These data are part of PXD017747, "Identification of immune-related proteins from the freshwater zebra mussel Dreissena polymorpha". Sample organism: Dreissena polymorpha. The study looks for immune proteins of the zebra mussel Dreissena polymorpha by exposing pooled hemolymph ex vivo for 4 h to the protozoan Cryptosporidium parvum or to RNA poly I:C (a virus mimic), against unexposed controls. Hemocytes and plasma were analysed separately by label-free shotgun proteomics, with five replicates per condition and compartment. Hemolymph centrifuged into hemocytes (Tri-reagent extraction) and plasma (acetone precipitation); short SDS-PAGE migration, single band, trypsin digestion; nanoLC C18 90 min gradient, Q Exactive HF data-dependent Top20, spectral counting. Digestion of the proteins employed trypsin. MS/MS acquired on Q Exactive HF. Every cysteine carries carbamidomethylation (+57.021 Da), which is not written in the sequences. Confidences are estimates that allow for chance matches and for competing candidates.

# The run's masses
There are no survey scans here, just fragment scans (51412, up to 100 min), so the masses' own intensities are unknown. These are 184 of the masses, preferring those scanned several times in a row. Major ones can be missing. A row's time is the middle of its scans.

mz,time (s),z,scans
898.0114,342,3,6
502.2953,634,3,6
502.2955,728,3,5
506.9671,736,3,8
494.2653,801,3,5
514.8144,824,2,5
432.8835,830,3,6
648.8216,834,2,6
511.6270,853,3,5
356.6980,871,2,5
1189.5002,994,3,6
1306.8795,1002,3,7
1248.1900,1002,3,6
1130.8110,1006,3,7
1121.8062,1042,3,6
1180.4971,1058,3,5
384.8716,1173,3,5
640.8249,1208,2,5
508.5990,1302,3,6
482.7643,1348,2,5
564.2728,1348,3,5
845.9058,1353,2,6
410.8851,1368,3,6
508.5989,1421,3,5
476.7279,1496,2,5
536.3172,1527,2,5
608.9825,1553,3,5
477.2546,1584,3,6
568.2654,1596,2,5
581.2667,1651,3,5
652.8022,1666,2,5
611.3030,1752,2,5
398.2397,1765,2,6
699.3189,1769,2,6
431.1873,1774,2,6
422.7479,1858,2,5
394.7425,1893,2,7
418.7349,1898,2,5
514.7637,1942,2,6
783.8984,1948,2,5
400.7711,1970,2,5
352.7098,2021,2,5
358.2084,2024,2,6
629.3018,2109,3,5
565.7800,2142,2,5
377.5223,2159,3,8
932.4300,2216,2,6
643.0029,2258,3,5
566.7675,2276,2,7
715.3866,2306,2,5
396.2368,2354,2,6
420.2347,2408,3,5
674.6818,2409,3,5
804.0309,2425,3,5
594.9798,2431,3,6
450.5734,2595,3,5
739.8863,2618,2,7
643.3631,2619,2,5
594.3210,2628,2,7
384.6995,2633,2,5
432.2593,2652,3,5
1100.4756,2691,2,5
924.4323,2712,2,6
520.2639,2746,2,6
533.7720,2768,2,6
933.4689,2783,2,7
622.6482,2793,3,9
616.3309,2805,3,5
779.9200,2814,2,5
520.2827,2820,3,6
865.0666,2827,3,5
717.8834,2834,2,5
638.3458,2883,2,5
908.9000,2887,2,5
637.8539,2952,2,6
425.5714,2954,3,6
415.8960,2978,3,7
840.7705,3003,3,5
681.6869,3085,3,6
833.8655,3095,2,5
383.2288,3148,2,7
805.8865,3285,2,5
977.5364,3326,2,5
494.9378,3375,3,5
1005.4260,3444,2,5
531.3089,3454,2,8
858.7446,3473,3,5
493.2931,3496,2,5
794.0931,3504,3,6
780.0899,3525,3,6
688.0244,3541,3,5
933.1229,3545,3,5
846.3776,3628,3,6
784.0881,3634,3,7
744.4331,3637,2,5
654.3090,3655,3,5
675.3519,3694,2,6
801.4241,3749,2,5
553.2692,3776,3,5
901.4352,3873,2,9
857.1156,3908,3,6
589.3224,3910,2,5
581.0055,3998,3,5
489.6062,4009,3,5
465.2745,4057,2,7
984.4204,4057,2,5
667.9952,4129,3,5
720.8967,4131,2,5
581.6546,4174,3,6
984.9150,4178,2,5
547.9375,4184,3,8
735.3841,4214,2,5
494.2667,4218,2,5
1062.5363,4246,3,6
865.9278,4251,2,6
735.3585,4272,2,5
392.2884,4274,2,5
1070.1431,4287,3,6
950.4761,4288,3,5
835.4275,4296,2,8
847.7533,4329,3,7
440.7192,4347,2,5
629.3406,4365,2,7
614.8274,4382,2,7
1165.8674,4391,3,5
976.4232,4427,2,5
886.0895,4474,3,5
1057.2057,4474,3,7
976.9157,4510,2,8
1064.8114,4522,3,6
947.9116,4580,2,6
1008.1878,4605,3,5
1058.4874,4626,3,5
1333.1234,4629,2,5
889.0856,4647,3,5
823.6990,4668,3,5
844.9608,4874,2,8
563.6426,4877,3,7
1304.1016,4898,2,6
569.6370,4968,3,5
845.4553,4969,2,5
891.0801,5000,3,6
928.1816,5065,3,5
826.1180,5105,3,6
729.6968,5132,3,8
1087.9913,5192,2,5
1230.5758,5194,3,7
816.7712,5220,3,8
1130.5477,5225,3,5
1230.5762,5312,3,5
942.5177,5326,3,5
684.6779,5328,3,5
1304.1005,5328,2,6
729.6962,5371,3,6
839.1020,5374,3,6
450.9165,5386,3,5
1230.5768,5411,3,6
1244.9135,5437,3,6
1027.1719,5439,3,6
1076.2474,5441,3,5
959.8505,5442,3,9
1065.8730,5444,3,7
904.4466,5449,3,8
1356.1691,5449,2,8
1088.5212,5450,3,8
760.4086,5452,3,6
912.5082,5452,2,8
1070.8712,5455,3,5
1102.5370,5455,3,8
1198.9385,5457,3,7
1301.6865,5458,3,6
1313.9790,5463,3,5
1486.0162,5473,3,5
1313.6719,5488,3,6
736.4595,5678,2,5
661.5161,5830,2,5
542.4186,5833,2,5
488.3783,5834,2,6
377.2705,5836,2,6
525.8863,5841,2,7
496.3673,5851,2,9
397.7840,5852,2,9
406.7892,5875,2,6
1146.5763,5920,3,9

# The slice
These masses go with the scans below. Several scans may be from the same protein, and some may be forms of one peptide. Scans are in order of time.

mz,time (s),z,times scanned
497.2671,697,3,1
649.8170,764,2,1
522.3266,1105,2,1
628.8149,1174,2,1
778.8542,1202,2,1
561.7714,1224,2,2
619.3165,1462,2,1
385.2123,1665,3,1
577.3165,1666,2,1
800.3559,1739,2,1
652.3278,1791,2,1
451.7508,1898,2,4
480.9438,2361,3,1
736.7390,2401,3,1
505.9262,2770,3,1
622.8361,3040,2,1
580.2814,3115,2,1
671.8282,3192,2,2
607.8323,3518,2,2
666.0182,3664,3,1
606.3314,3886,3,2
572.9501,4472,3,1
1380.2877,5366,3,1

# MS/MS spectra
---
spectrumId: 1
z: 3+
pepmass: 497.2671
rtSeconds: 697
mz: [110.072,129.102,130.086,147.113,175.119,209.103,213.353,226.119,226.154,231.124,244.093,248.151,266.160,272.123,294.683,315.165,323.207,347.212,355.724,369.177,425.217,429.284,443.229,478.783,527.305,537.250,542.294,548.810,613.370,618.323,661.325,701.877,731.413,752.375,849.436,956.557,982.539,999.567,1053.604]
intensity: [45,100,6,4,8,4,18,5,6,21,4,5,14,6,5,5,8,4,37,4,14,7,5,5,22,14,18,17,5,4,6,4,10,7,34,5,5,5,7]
Peptide: KAAGDVVPSKSDTSK (90%)
From: Uncharacterized protein (DPMN_016910, A0A9D4NGI6)
Fragment annotation: 129.102: y(1)-H2O+, 130.086: y(1)-NH3+, 147.113: y(1)+, 244.093: internal AGD, 272.123: internal GDV, 425.217: y(8)++, 443.229: b(5)+, 537.250: y(5)+, 542.294: b(6)+, 752.375: y(7)+, 849.436: y(8)+

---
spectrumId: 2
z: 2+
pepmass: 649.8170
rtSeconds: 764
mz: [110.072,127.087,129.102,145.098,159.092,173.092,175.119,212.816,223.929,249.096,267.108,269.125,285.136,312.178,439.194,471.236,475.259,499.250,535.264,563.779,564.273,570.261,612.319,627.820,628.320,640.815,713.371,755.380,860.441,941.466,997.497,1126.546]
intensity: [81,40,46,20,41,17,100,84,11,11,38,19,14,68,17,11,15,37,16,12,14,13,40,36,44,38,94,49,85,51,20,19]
Peptide: TAEHFTHNSVR (99%)
From: Serine/threonine-protein phosphatase (DPMN_027203, A0A9D4LSF6)
Fragment annotation: 110.072: H immonium, 145.098: a(2)+, 173.092: b(2)+, 175.119: y(1)+, 249.096: internal EH-H2O, 267.108: internal EH, 285.136: internal HF, 439.194: b(4)+, 475.259: y(4)+, 499.250: y(8)++, 563.779: y(9)++, 612.319: y(5)+, 640.815: precursor-H2O++, 713.371: y(6)+, 860.441: y(7)+, 997.497: y(8)+, 1126.546: y(9)+

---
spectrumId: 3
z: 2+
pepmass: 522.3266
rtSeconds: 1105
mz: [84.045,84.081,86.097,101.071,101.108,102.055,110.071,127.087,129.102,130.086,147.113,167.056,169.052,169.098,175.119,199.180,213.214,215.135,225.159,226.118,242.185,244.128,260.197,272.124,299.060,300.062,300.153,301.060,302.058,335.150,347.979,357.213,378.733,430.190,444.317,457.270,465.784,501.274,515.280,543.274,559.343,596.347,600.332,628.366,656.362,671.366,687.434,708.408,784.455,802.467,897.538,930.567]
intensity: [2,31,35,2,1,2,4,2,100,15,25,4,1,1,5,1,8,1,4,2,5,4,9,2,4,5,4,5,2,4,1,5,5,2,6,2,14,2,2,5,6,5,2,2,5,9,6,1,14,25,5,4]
Peptide: LKDKDALLK (99%)
From: Tetraspanin (DPMN_069621, A0A9D3Z1G9)
Fragment annotation: 84.081: K-NH3 immonium, 86.097: L/I immonium, 101.108: K immonium, 129.102: y(1)-H2O+, 130.086: y(1)-NH3+, 147.113: y(1)+, 225.159: b(2)-NH3+, 242.185: b(2)+, 244.128: internal KD, 260.197: y(2)+, 300.153: internal DAL, 357.213: b(3)+, 430.190: internal DKDA, 444.317: y(4)+, 457.270: y(8)-NH3++, 465.784: y(8)++, 559.343: y(5)+, 600.332: b(5)+, 671.366: b(6)+, 687.434: y(6)+, 784.455: b(7)+, 802.467: y(7)+, 897.538: b(8)+, 930.567: y(8)+

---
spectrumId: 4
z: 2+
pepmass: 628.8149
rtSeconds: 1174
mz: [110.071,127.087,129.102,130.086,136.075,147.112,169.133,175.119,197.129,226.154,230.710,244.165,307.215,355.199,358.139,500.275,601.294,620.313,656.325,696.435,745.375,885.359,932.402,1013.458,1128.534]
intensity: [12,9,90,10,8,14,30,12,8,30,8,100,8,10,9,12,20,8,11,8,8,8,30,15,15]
Peptide: KPVSDEPMEPK (99%)
From: Uncharacterized protein (DPMN_016910, A0A9D4NGI6)
Fragment annotation: 129.102: y(1)-H2O+, 130.086: y(1)-NH3+, 147.112: y(1)+, 169.133: internal PV-CO, 197.129: internal PV, 226.154: b(2)+, 244.165: y(2)+, 307.215: b(3)-H2O+, 355.199: y(3)-H2O+, 601.294: y(5)+, 656.325: b(6)+, 932.402: y(8)+, 1013.458: b(9)+, 1128.534: y(10)+

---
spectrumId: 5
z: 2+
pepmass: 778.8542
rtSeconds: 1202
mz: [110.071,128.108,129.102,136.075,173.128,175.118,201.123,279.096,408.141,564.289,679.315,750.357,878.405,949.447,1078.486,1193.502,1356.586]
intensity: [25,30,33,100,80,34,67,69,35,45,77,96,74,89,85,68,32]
Peptide: VTYDEAQADCKTR (99%)
From: C-type lectin domain-containing protein (DPMN_159138, A0A9D4IMM0)
Fragment annotation: 136.075: Y immonium, 173.128: a(2)+, 175.118: y(1)+, 201.123: b(2)+, 279.096: internal YD, 408.141: internal YDE, 564.289: y(4)+, 679.315: y(5)+, 750.357: y(6)+, 949.447: y(8)+, 1078.486: y(9)+, 1193.502: y(10)+, 1356.586: y(11)+

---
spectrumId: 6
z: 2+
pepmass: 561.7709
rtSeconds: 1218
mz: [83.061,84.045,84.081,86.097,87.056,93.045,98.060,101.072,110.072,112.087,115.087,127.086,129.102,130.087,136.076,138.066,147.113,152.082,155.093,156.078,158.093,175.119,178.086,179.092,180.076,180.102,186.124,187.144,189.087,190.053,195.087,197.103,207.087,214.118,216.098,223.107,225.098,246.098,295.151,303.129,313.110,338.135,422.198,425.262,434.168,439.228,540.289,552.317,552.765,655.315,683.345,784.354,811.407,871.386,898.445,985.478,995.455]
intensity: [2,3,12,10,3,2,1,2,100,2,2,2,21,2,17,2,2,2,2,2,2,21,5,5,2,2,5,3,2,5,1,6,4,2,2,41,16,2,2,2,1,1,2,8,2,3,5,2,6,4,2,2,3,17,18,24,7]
Peptide: HSSQMIYTR (99%)
From: 40S ribosomal protein S25 (DPMN_079627, A0A9D3YTG2)
Fragment annotation: 84.045: Q-NH3 immonium, 86.097: L/I immonium, 101.072: Q immonium, 110.072: H immonium, 112.087: R-NH3 immonium, 136.076: Y immonium, 158.093: y(1)-NH3+, 175.119: y(1)+, 197.103: a(2)+, 207.087: b(2)-H2O+, 216.098: internal SQ, 225.098: b(2)+, 303.129: internal SSQ, 422.198: y(3)-NH3+, 434.168: internal SSQM, 439.228: y(3)+, 552.317: y(4)+, 552.765: precursor-H2O++, 683.345: y(5)+, 811.407: y(6)+, 898.445: y(7)+, 985.478: y(8)+

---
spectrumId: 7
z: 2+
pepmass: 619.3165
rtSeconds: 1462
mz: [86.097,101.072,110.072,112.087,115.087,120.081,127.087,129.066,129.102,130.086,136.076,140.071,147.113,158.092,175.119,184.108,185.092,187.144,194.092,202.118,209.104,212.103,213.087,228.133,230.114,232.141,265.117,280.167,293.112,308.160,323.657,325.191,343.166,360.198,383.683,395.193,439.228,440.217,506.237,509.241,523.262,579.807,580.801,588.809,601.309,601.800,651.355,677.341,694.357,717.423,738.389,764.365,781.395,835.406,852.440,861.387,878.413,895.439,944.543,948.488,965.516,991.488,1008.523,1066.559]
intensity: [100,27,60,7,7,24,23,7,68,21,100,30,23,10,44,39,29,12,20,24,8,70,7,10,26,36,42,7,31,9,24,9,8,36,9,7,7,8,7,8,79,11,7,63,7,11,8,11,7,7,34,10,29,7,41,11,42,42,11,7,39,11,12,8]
Peptide: QTINSK[+43.0058]YQGR (90%)
From: Tetraspanin (DPMN_069621, A0A9D3Z1G9)
Fragment annotation: 86.097: L/I immonium, 101.072: a(1)+, 112.087: R-NH3 immonium, 136.076: Y immonium, 158.092: y(1)-NH3+, 175.119: y(1)+, 202.118: a(2)+, 212.103: b(2)-H2O+, 213.087: b(2)-NH3+, 228.133: internal IN, 230.114: b(2)+, 232.141: y(2)+, 325.191: b(3)-H2O+, 360.198: y(3)+, 439.228: b(4)-H2O+, 440.217: b(4)-NH3+, 506.237: y(4)-NH3+, 523.262: y(4)+, 677.341: y(5)-NH3+, 694.357: y(5)+, 764.365: y(6)-NH3+, 781.395: y(6)+, 878.413: y(7)-NH3+, 895.439: y(7)+, 991.488: y(8)-NH3+, 1008.523: y(8)+

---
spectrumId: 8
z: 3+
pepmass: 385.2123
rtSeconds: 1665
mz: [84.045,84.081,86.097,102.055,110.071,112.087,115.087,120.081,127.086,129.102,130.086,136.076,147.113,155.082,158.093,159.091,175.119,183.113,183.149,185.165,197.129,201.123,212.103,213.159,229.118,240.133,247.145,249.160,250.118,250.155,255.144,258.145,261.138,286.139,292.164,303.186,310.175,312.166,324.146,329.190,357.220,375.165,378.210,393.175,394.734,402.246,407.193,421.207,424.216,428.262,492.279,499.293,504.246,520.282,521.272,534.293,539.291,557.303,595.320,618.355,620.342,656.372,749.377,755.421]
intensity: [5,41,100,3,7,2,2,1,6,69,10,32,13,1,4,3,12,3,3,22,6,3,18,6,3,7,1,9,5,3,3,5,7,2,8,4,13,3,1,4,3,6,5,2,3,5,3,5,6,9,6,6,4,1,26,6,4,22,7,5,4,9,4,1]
Peptide: LYKEVPNYK (99%)
From: 40S ribosomal protein S25 (DPMN_079627, A0A9D3YTG2)
Fragment annotation: 84.045: E-H2O immonium, 84.081: K-NH3 immonium, 86.097: L/I immonium, 102.055: E immonium, 129.102: y(1)-H2O+, 130.086: y(1)-NH3+, 136.076: Y immonium, 147.113: y(1)+, 249.160: a(2)+, 261.138: y(4)++, 292.164: y(2)-H2O+, 310.175: y(2)+, 375.165: internal PNY, 407.193: y(3)-NH3+, 421.207: internal YKE, 424.216: y(3)+, 504.246: y(4)-NH3+, 521.272: y(4)+, 534.293: b(4)+, 620.342: y(5)+, 749.377: y(6)+

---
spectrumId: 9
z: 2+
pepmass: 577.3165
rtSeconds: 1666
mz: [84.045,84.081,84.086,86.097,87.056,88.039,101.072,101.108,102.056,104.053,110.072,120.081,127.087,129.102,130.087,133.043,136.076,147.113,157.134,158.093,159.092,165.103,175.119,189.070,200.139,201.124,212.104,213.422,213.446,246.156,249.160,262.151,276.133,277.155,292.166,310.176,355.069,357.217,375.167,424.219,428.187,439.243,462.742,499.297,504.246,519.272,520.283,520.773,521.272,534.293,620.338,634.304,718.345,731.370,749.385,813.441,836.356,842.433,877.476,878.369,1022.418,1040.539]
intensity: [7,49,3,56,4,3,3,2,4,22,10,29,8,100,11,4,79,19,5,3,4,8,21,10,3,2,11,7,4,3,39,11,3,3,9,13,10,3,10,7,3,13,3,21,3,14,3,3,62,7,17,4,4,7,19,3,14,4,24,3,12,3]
Same neutral mass as scan 8, in a different charge state and at about the same time. Shared peaks include scan 8's b(4)+, y(1)+, y(2)+, y(3)+, y(4)+, y(5)+ and y(6)+.
Peptide: LYKEVPNYK (99%)
From: 40S ribosomal protein S25 (DPMN_079627, A0A9D3YTG2)
Fragment annotation: 84.045: E-H2O immonium, 84.081: K-NH3 immonium, 86.097: L/I immonium, 87.056: N immonium, 101.108: K immonium, 102.056: E immonium, 129.102: y(1)-H2O+, 130.087: y(1)-NH3+, 136.076: Y immonium, 147.113: y(1)+, 212.104: internal PN, 249.160: a(2)+, 277.155: b(2)+, 292.166: y(2)-H2O+, 310.176: y(2)+, 375.167: internal PNY, 424.219: y(3)+, 439.243: y(7)++, 504.246: y(4)-NH3+, 520.773: y(8)++, 521.272: y(4)+, 534.293: b(4)+, 620.338: y(5)+, 731.370: y(6)-H2O+, 749.385: y(6)+, 877.476: y(7)+, 1040.539: y(8)+

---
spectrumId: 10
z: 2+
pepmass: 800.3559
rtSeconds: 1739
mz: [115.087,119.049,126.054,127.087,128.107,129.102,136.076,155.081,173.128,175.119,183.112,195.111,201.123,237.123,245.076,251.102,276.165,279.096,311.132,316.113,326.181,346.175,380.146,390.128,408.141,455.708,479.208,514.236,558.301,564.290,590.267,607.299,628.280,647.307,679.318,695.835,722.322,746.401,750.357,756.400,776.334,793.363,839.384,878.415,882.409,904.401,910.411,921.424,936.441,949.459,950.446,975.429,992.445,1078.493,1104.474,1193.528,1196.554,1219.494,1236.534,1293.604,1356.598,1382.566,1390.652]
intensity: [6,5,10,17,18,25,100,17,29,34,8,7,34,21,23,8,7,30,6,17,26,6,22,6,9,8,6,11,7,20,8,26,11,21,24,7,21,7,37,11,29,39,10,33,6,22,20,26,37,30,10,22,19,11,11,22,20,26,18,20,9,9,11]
Compared with scan 5, the neutral mass is about 43.00 Da heavier. Recurring here: scan 5's b(2)+ and y(1)+. Moved by the same mass: that scan's y(4)+ to 607.299, y(5)+ to 722.322, y(6)+ to 793.363, y(8)+ to 992.445.
Peptide: VTYDEAQADCK[+43.0058]TR (90%)
From: C-type lectin domain-containing protein (DPMN_159138, A0A9D4IMM0)
Fragment annotation: 136.076: Y immonium, 173.128: a(2)+, 175.119: y(1)+, 183.112: b(2)-H2O+, 201.123: b(2)+, 245.076: internal DE, 251.102: internal YD-CO, 276.165: y(2)+, 279.096: internal YD, 316.113: internal DEA, 346.175: b(3)-H2O+, 380.146: internal TYD, 390.128: internal YDE-H2O, 408.141: internal YDE, 479.208: b(4)+, 590.267: y(4)-NH3+, 607.299: y(4)+, 722.322: y(5)+, 776.334: y(6)-NH3+, 793.363: y(6)+, 904.401: y(7)-NH3+, 921.424: y(7)+, 975.429: y(8)-NH3+, 992.445: y(8)+, 1104.474: y(9)-NH3+, 1219.494: y(10)-NH3+, 1236.534: y(10)+, 1382.566: y(11)-NH3+

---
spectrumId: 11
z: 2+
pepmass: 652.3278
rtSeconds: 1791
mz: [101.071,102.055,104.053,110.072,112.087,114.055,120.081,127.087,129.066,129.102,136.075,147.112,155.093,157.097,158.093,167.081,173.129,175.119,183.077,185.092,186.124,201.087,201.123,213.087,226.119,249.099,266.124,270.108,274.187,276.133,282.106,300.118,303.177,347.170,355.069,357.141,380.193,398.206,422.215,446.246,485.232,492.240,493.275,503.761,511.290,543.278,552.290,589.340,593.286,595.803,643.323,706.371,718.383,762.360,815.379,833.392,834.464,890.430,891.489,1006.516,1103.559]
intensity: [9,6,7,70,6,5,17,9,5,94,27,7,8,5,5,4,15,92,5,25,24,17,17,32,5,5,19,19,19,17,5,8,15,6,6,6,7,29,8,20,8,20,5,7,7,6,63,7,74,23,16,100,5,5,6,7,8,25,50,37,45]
Peptide: [+42.0106]-ASPDGKLTTTDR (99%)
From: Serine/threonine-protein phosphatase (DPMN_027203, A0A9D4LSF6)
Fragment annotation: 112.087: R-NH3 immonium, 114.055: b(1)+, 157.097: internal SP-CO, 158.093: y(1)-NH3+, 167.081: internal SP-H2O, 175.119: y(1)+, 183.077: b(2)-H2O+, 185.092: internal SP, 186.124: internal GK, 201.087: b(2)+, 213.087: internal PD, 270.108: internal PDG, 282.106: internal SPD-H2O, 300.118: internal SPD, 357.141: internal SPDG, 398.206: internal PDGK, 446.246: y(8)++, 492.240: y(4)+, 503.761: y(9)++, 511.290: internal PDGKL, 543.278: y(10)-H2O++, 552.290: y(10)++, 593.286: y(5)+, 595.803: y(11)++, 643.323: precursor-H2O++, 706.371: y(6)+, 834.464: y(7)+, 891.489: y(8)+, 1006.516: y(9)+, 1103.559: y(10)+

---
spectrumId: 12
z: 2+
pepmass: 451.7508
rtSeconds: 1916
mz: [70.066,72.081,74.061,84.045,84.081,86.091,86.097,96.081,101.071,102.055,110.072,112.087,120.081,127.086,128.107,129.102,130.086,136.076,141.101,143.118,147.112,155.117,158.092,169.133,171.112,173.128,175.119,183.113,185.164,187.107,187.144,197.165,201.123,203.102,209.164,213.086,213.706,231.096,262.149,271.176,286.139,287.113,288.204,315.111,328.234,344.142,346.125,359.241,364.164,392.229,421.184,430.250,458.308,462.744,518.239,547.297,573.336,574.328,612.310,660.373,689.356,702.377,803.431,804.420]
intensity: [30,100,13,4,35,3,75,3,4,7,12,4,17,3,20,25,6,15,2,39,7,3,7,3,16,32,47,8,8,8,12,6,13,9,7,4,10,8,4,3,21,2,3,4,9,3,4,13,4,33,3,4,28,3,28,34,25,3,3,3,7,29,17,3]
Peptide: VTEDVALR (99%)
From: Serine/threonine-protein phosphatase (DPMN_027203, A0A9D4LSF6)
Fragment annotation: 72.081: V immonium, 74.061: T immonium, 84.045: E-H2O immonium, 86.097: L/I immonium, 102.055: E immonium, 112.087: R-NH3 immonium, 143.118: internal VA-CO, 158.092: y(1)-NH3+, 171.112: internal VA, 173.128: a(2)+, 175.119: y(1)+, 183.113: b(2)-H2O+, 201.123: b(2)+, 203.102: internal TE-CO, 213.086: internal TE-H2O, 231.096: internal TE, 271.176: y(2)-NH3+, 286.139: internal DVA, 288.204: y(2)+, 346.125: internal TED, 359.241: y(3)+, 458.308: y(4)+, 573.336: y(5)+, 702.377: y(6)+, 803.431: y(7)+

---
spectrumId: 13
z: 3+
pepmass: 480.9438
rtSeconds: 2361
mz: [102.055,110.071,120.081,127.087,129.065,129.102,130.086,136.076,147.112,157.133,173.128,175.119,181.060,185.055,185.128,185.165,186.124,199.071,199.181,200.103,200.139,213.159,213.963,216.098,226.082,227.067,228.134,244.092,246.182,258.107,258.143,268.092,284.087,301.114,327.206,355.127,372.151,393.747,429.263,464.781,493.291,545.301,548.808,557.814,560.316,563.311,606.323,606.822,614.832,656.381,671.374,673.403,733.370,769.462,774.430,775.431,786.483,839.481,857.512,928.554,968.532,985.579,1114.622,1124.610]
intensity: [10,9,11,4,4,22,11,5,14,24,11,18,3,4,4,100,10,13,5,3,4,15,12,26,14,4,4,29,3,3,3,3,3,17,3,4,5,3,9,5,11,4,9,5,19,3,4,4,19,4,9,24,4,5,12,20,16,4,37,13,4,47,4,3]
Peptide: VINEGAALLRQEK (99%)
From: Serine/threonine-protein phosphatase (DPMN_027203, A0A9D4LSF6)
Fragment annotation: 102.055: E immonium, 129.065: internal GA, 129.102: y(1)-H2O+, 130.086: y(1)-NH3+, 147.112: y(1)+, 157.133: internal AL-CO, 185.128: internal AL, 185.165: a(2)+, 200.103: internal GAA, 200.139: internal IN-CO, 213.159: b(2)+, 216.098: internal NE-CO, 226.082: internal NE-H2O, 228.134: internal IN, 244.092: internal NE, 258.107: internal QE, 258.143: y(2)-H2O+, 301.114: internal NEG, 327.206: b(3)+, 372.151: internal NEGA, 393.747: y(6)++, 429.263: y(7)++, 464.781: y(8)++, 493.291: y(9)++, 548.808: y(10)-H2O++, 557.814: y(10)++, 560.316: y(4)+, 606.323: y(11)-NH3++, 606.822: y(11)-NH3++ isotope, 614.832: y(11)++, 656.381: y(5)-NH3+, 671.374: y(12)++, 673.403: y(5)+, 769.462: y(6)-NH3+, 786.483: y(6)+, 857.512: y(7)+, 928.554: y(8)+, 985.579: y(9)+, 1114.622: y(10)+

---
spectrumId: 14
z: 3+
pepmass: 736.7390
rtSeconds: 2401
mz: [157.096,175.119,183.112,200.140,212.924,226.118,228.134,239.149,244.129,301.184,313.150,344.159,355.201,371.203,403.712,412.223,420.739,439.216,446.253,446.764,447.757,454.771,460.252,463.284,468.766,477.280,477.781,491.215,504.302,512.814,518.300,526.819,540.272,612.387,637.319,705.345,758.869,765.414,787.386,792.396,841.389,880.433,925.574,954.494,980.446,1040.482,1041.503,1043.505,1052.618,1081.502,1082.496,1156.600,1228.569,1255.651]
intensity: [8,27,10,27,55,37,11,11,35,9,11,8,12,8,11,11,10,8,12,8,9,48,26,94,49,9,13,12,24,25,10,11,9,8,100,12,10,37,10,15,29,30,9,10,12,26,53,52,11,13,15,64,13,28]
Peptide: VRDKLNNLVLYDKPTYEK (99%)
From: 40S ribosomal protein S25 (DPMN_079627, A0A9D3YTG2)
Fragment annotation: 239.149: b(2)-NH3+, 355.201: b(6)-NH3++, 371.203: b(3)+, 412.223: b(7)-NH3++, 420.739: b(7)++, 439.216: y(3)+, 468.766: b(8)-NH3++, 477.280: b(8)++, 491.215: internal PTYE, 518.300: b(9)-NH3++, 526.819: b(9)++, 540.272: y(4)+, 612.387: b(5)+, 637.319: y(5)+, 765.414: y(6)+, 880.433: y(7)+, 1043.505: y(8)+, 1052.618: b(9)+, 1156.600: y(9)+, 1255.651: y(10)+

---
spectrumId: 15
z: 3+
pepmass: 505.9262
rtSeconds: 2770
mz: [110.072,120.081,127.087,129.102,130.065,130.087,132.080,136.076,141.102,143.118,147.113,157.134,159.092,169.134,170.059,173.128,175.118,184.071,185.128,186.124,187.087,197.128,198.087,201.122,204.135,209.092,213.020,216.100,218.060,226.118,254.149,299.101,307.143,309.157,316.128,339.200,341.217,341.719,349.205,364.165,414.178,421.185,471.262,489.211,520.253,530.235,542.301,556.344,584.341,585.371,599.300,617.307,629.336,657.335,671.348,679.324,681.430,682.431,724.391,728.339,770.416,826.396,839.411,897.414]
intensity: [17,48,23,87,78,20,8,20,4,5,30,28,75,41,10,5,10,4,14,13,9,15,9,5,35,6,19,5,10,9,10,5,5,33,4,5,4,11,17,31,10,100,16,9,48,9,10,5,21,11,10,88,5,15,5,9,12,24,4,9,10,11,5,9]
Peptide: LDKGGLWEPVGCGK (99%)
From: C-type lectin domain-containing protein (DPMN_159138, A0A9D4IMM0)
Fragment annotation: 129.102: y(1)-H2O+, 130.087: y(1)-NH3+, 147.113: y(1)+, 159.092: W immonium, 169.134: internal PV-CO, 186.124: y(2)-H2O+, 197.128: internal PV, 201.122: a(2)+, 204.135: y(2)+, 218.060: internal GC, 254.149: internal PVG, 309.157: y(6)++, 316.128: internal WE, 339.200: b(3)-H2O+, 364.165: y(3)+, 414.178: internal PVGC, 421.185: y(4)+, 471.262: b(5)+, 520.253: y(5)+, 556.344: a(6)+, 584.341: b(6)+, 617.307: y(6)+, 728.339: y(7)-H2O+, 770.416: b(7)+

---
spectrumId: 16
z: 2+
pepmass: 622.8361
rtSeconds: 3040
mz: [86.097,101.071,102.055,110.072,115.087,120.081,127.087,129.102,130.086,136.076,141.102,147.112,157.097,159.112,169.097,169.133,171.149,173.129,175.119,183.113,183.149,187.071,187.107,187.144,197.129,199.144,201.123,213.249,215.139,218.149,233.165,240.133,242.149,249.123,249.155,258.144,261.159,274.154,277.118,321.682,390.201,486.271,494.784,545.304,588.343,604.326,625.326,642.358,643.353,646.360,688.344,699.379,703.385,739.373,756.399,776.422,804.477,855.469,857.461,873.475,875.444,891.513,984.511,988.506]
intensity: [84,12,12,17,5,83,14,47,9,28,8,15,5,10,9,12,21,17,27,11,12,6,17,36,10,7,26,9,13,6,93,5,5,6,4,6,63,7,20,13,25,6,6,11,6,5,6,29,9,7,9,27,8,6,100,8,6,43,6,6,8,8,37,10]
Peptide: LFEVGGPPATTR (99%)
From: Serine/threonine-protein phosphatase (DPMN_027203, A0A9D4LSF6)
Fragment annotation: 86.097: L/I immonium, 102.055: E immonium, 120.081: F immonium, 129.102: internal VG-CO, 141.102: internal PA-CO, 157.097: internal VG, 169.097: internal PA, 175.119: y(1)+, 233.165: a(2)+, 249.123: internal FE-CO, 261.159: b(2)+, 277.118: internal FE, 321.682: y(6)++, 390.201: b(3)+, 545.304: y(5)+, 625.326: y(6)-NH3+, 642.358: y(6)+, 699.379: y(7)+, 739.373: y(8)-NH3+, 756.399: y(8)+, 855.469: y(9)+, 984.511: y(10)+

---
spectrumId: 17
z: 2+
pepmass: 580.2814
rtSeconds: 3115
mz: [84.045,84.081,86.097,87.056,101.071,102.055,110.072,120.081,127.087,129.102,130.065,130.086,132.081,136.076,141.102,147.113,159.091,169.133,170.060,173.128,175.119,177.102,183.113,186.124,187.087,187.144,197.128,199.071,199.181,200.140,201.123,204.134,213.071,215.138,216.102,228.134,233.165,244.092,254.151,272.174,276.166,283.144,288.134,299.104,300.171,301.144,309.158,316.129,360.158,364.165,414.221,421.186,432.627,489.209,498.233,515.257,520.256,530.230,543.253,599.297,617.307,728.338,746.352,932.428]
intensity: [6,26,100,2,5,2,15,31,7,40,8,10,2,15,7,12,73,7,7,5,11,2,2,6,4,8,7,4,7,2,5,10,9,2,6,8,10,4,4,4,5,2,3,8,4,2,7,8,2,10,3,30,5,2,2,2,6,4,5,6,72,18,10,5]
Relative to scan 15, the neutral mass is about 356.21 Da lighter. Recurring here: that scan's y(1)+, y(2)+, y(3)+, y(4)+, y(5)+, y(6)+ and y(6)++. Moved by the same mass: that scan's b(6)+ to 228.134 (b(3)+ here).
Peptide: GGLWEPVGCGK (99%)
From: C-type lectin domain-containing protein (DPMN_159138, A0A9D4IMM0)
Fragment annotation: 84.045: E-H2O immonium, 84.081: K-NH3 immonium, 86.097: L/I immonium, 87.056: a(2)+, 102.055: E immonium, 129.102: y(1)-H2O+, 130.086: y(1)-NH3+, 147.113: y(1)+, 159.091: W immonium, 169.133: internal PV-CO, 186.124: y(2)-H2O+, 197.128: internal PV, 200.140: a(3)+, 204.134: y(2)+, 228.134: b(3)+, 254.151: internal PVG, 272.174: internal LW-CO, 288.134: internal WE-CO, 300.171: internal LW, 309.158: y(6)++, 316.129: internal WE, 364.165: y(3)+, 421.186: y(4)+, 520.256: y(5)+, 543.253: b(5)+, 617.307: y(6)+, 728.338: y(7)-H2O+, 746.352: y(7)+, 932.428: y(8)+

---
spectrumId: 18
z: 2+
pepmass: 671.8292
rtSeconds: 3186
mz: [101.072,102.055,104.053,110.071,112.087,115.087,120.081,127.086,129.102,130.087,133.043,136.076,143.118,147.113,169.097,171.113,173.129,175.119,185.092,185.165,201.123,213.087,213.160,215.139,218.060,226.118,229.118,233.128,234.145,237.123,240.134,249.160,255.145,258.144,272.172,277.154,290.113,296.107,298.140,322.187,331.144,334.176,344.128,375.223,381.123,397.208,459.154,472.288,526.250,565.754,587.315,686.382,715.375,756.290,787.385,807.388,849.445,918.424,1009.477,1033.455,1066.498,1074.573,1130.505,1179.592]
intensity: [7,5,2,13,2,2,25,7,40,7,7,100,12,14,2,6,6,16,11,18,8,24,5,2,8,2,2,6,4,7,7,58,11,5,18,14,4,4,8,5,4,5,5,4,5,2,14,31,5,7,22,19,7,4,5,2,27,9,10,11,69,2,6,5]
Peptide: LVPDMDPAEVEK (90%)
From: Peptidase M20 dimerisation domain-containing protein (DPMN_000796, A0A9D4RS62)
Fragment annotation: 102.055: E immonium, 104.053: M immonium, 129.102: y(1)-H2O+, 130.087: y(1)-NH3+, 147.113: y(1)+, 185.165: a(2)+, 213.160: b(2)+, 258.144: y(2)-H2O+, 375.223: y(3)+, 565.754: y(10)++, 787.385: y(7)+, 918.424: y(8)+, 1033.455: y(9)+, 1130.505: y(10)+

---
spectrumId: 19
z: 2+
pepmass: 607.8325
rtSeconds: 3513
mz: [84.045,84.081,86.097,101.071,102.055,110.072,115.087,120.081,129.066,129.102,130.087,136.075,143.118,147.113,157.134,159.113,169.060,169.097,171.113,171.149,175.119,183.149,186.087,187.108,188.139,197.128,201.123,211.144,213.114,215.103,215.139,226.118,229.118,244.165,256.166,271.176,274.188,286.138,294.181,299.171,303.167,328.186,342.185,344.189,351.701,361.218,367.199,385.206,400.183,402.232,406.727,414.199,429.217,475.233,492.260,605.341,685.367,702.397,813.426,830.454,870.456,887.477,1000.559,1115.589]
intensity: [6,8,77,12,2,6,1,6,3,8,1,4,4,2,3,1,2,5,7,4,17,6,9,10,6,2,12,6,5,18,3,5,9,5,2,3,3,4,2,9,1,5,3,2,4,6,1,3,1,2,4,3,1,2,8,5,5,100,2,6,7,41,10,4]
Peptide: no reliable match

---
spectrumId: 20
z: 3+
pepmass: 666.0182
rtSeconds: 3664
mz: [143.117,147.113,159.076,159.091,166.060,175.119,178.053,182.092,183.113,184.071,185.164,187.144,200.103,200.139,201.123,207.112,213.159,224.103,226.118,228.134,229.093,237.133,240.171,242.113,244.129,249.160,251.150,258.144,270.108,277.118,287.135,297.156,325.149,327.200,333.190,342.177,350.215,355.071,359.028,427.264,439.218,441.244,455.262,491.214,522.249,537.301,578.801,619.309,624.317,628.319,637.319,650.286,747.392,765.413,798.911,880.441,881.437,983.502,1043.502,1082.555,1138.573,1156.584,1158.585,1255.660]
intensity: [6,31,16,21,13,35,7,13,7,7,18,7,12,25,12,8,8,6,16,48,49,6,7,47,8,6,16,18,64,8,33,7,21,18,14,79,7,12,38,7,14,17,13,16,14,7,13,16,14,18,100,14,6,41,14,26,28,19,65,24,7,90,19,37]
Compared with scan 14, the neutral mass is about 212.16 Da lighter. The peaks in common include scan 14's y(3)+, y(5)+, y(6)+, y(7)+, y(8)+, y(9)+ and y(10)+.
Peptide: DK[+43.0058]LNNLVLYDKPTYEK (90%)
From: 40S ribosomal protein S25 (DPMN_079627, A0A9D3YTG2)
Fragment annotation: 147.113: y(1)+, 185.164: internal LV-CO, 200.139: internal LN-CO, 213.159: internal LV, 228.134: internal LN, 229.093: internal NN, 244.129: internal DK, 258.144: y(2)-H2O+, 270.108: b(2)-NH3+, 287.135: b(2)+, 327.200: internal NLV, 342.177: internal LNN, 439.218: y(3)+, 441.244: internal NNLV, 455.262: internal LNNL, 491.214: internal PTYE, 578.801: y(9)++, 619.309: y(5)-H2O+, 637.319: y(5)+, 765.413: y(6)+, 798.911: y(13)++, 880.441: y(7)+, 881.437: y(7)+ isotope, 1043.502: y(8)+, 1138.573: y(9)-H2O+, 1156.584: y(9)+, 1255.660: y(10)+

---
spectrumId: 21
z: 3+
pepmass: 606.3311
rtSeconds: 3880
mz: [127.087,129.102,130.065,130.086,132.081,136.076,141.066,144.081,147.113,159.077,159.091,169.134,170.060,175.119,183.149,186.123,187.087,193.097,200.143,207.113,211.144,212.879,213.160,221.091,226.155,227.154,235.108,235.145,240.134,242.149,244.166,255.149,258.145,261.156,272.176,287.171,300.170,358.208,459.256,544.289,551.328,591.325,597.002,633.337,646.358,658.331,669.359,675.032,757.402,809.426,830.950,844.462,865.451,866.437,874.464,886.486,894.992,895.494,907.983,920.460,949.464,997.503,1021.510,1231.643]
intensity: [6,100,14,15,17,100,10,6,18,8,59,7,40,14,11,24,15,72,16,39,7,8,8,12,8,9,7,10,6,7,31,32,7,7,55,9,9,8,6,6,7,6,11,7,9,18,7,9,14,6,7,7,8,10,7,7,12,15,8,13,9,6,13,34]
Peptide: WITGKPLTYVNWNPK (99%)
From: C-type lectin domain-containing protein (DPMN_159138, A0A9D4IMM0)
Fragment annotation: 129.102: y(1)-H2O+, 130.086: y(1)-NH3+, 136.076: Y immonium, 147.113: y(1)+, 159.091: W immonium, 226.155: y(2)-H2O+, 244.166: y(2)+, 272.176: a(2)+, 287.171: internal TGK, 300.170: b(2)+, 358.208: y(3)+, 544.289: y(4)+, 658.331: y(5)+, 757.402: y(6)+, 920.460: y(7)+, 1021.510: y(8)+, 1231.643: y(10)+

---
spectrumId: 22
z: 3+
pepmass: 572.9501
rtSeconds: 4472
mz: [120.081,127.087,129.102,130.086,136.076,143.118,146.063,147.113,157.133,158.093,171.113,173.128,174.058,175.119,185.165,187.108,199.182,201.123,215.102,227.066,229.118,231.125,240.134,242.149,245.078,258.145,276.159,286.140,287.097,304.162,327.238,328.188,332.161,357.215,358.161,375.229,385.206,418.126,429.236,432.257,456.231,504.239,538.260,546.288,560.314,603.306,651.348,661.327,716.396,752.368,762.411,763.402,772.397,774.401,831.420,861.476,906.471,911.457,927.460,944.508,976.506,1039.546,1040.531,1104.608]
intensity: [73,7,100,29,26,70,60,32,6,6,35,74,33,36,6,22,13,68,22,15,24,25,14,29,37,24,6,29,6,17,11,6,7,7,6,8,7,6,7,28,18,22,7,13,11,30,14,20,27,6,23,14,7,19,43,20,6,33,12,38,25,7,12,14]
Peptide: [+42.0106]-MEDLFKHIDGNVEK (90%)
From: Peptidase M20 dimerisation domain-containing protein (DPMN_000796, A0A9D4RS62)
Fragment annotation: 120.081: F immonium, 129.102: y(1)-H2O+, 130.086: y(1)-NH3+, 146.063: a(1)+, 147.113: y(1)+, 174.058: b(1)+, 258.145: y(2)-H2O+, 276.159: y(2)+, 286.140: internal IDG, 287.097: internal DGN, 357.215: y(3)-H2O+, 358.161: internal EDL, 375.229: y(3)+, 418.126: b(3)+, 456.231: y(8)++, 546.288: y(5)+, 661.327: y(6)+, 772.397: y(13)++, 774.401: y(7)+, 911.457: y(8)+, 1039.546: y(9)+

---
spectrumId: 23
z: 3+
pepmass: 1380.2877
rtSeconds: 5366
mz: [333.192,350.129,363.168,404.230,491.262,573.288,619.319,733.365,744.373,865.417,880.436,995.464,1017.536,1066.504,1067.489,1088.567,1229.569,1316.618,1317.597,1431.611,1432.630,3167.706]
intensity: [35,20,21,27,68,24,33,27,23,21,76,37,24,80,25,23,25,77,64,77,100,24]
Peptide: VDTKEPFSLALDYAQ[+0.9840]VYFQCCGIDSYADFNGASAWK with an M+1 precursor (35%); or VDTKEPFSLALDYAQVYFQ[+0.9840]CCGIDSYADFNGASAWK with an M+1 precursor (30%); or VDTKEPFSLALDYAQVYFQCCGIDSYADFNGASAWK with an M+2 precursor (25%)
Deamidation and a 13C precursor both add about 1 Da.
From: Tetraspanin (DPMN_069621, A0A9D3Z1G9)
Fragment annotation (top candidate): 333.192: y(2)+, 404.230: y(3)+, 491.262: y(4)+, 573.288: b(5)+, 619.319: y(6)+, 733.365: y(7)+, 880.436: y(8)+, 995.464: y(9)+, 1017.536: b(9)+, 1066.504: y(10)+, 1088.567: b(10)+, 1229.569: y(11)+, 1431.611: y(13)+

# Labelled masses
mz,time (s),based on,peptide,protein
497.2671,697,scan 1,KAAGDVVPSKSDTSK,Uncharacterized protein (A0A9D4NGI6)
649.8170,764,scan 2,TAEHFTHNSVR,Serine/threonine-protein phosphatase (A0A9D4LSF6)
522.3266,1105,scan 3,LKDKDALLK,Tetraspanin (A0A9D3Z1G9)
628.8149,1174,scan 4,KPVSDEPMEPK,Uncharacterized protein (A0A9D4NGI6)
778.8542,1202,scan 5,VTYDEAQADCKTR,C-type lectin domain-containing protein (A0A9D4IMM0)
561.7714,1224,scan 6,HSSQMIYTR,40S ribosomal protein S25 (A0A9D3YTG2)
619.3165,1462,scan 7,QTINSK[+43.0058]YQGR,Tetraspanin (A0A9D3Z1G9)
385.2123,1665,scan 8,LYKEVPNYK,40S ribosomal protein S25 (A0A9D3YTG2)
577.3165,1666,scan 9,LYKEVPNYK,40S ribosomal protein S25 (A0A9D3YTG2)
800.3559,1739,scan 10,VTYDEAQADCK[+43.0058]TR,C-type lectin domain-containing protein (A0A9D4IMM0)
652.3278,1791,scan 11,[+42.0106]-ASPDGKLTTTDR,Serine/threonine-protein phosphatase (A0A9D4LSF6)
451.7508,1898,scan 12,VTEDVALR,Serine/threonine-protein phosphatase (A0A9D4LSF6)
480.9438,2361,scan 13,VINEGAALLRQEK,Serine/threonine-protein phosphatase (A0A9D4LSF6)
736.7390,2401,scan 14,VRDKLNNLVLYDKPTYEK,40S ribosomal protein S25 (A0A9D3YTG2)
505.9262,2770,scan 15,LDKGGLWEPVGCGK,C-type lectin domain-containing protein (A0A9D4IMM0)
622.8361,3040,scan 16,LFEVGGPPATTR,Serine/threonine-protein phosphatase (A0A9D4LSF6)
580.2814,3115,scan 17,GGLWEPVGCGK,C-type lectin domain-containing protein (A0A9D4IMM0)
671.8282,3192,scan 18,LVPDMDPAEVEK,Peptidase M20 dimerisation domain-containing protein (A0A9D4RS62)
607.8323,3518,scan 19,no label,-
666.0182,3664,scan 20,DK[+43.0058]LNNLVLYDKPTYEK,40S ribosomal protein S25 (A0A9D3YTG2)
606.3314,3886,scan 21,WITGKPLTYVNWNPK,C-type lectin domain-containing protein (A0A9D4IMM0)
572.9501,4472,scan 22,[+42.0106]-MEDLFKHIDGNVEK,Peptidase M20 dimerisation domain-containing protein (A0A9D4RS62)
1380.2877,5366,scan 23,VDTKEPFSLALDYAQ[+0.9840]VYFQCCGIDSYADFNGASAWK with an M+1 precursor (uncertain),Tetraspanin (A0A9D3Z1G9)

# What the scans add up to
- Scans 1 and 4: 2 peptides of Uncharacterized protein (DPMN_016910, A0A9D4NGI6). These scans cover residues 29-39 and 69-83 of its 119 residues.
- Scans 2, 11, 12, 13 and 16: 5 peptides of Serine/threonine-protein phosphatase (DPMN_027203, A0A9D4LSF6). These scans cover residues 2-13, 53-73, 98-109 and 241-251 of its 383 residues.
- Scans 3, 7 and 23: 3 peptides of Tetraspanin (DPMN_069621, A0A9D3Z1G9). These scans cover residues 133-178 and 195-203 of its 280 residues.
- Scans 5, 10, 15, 17 and 21: 4 peptides of C-type lectin domain-containing protein (DPMN_159138, A0A9D4IMM0). These scans cover residues 53-65, 107-121 and 133-146 of its 187 residues.
- Scans 6, 8, 9, 14 and 20: 4 peptides of 40S ribosomal protein S25 (DPMN_079627, A0A9D3YTG2). These scans cover residues 39-65 and 102-110 of its 117 residues.
- Scans 18 and 22: 2 peptides of Peptidase M20 dimerisation domain-containing protein (DPMN_000796, A0A9D4RS62). These scans cover residues 1-14 and 341-352 of its 458 residues.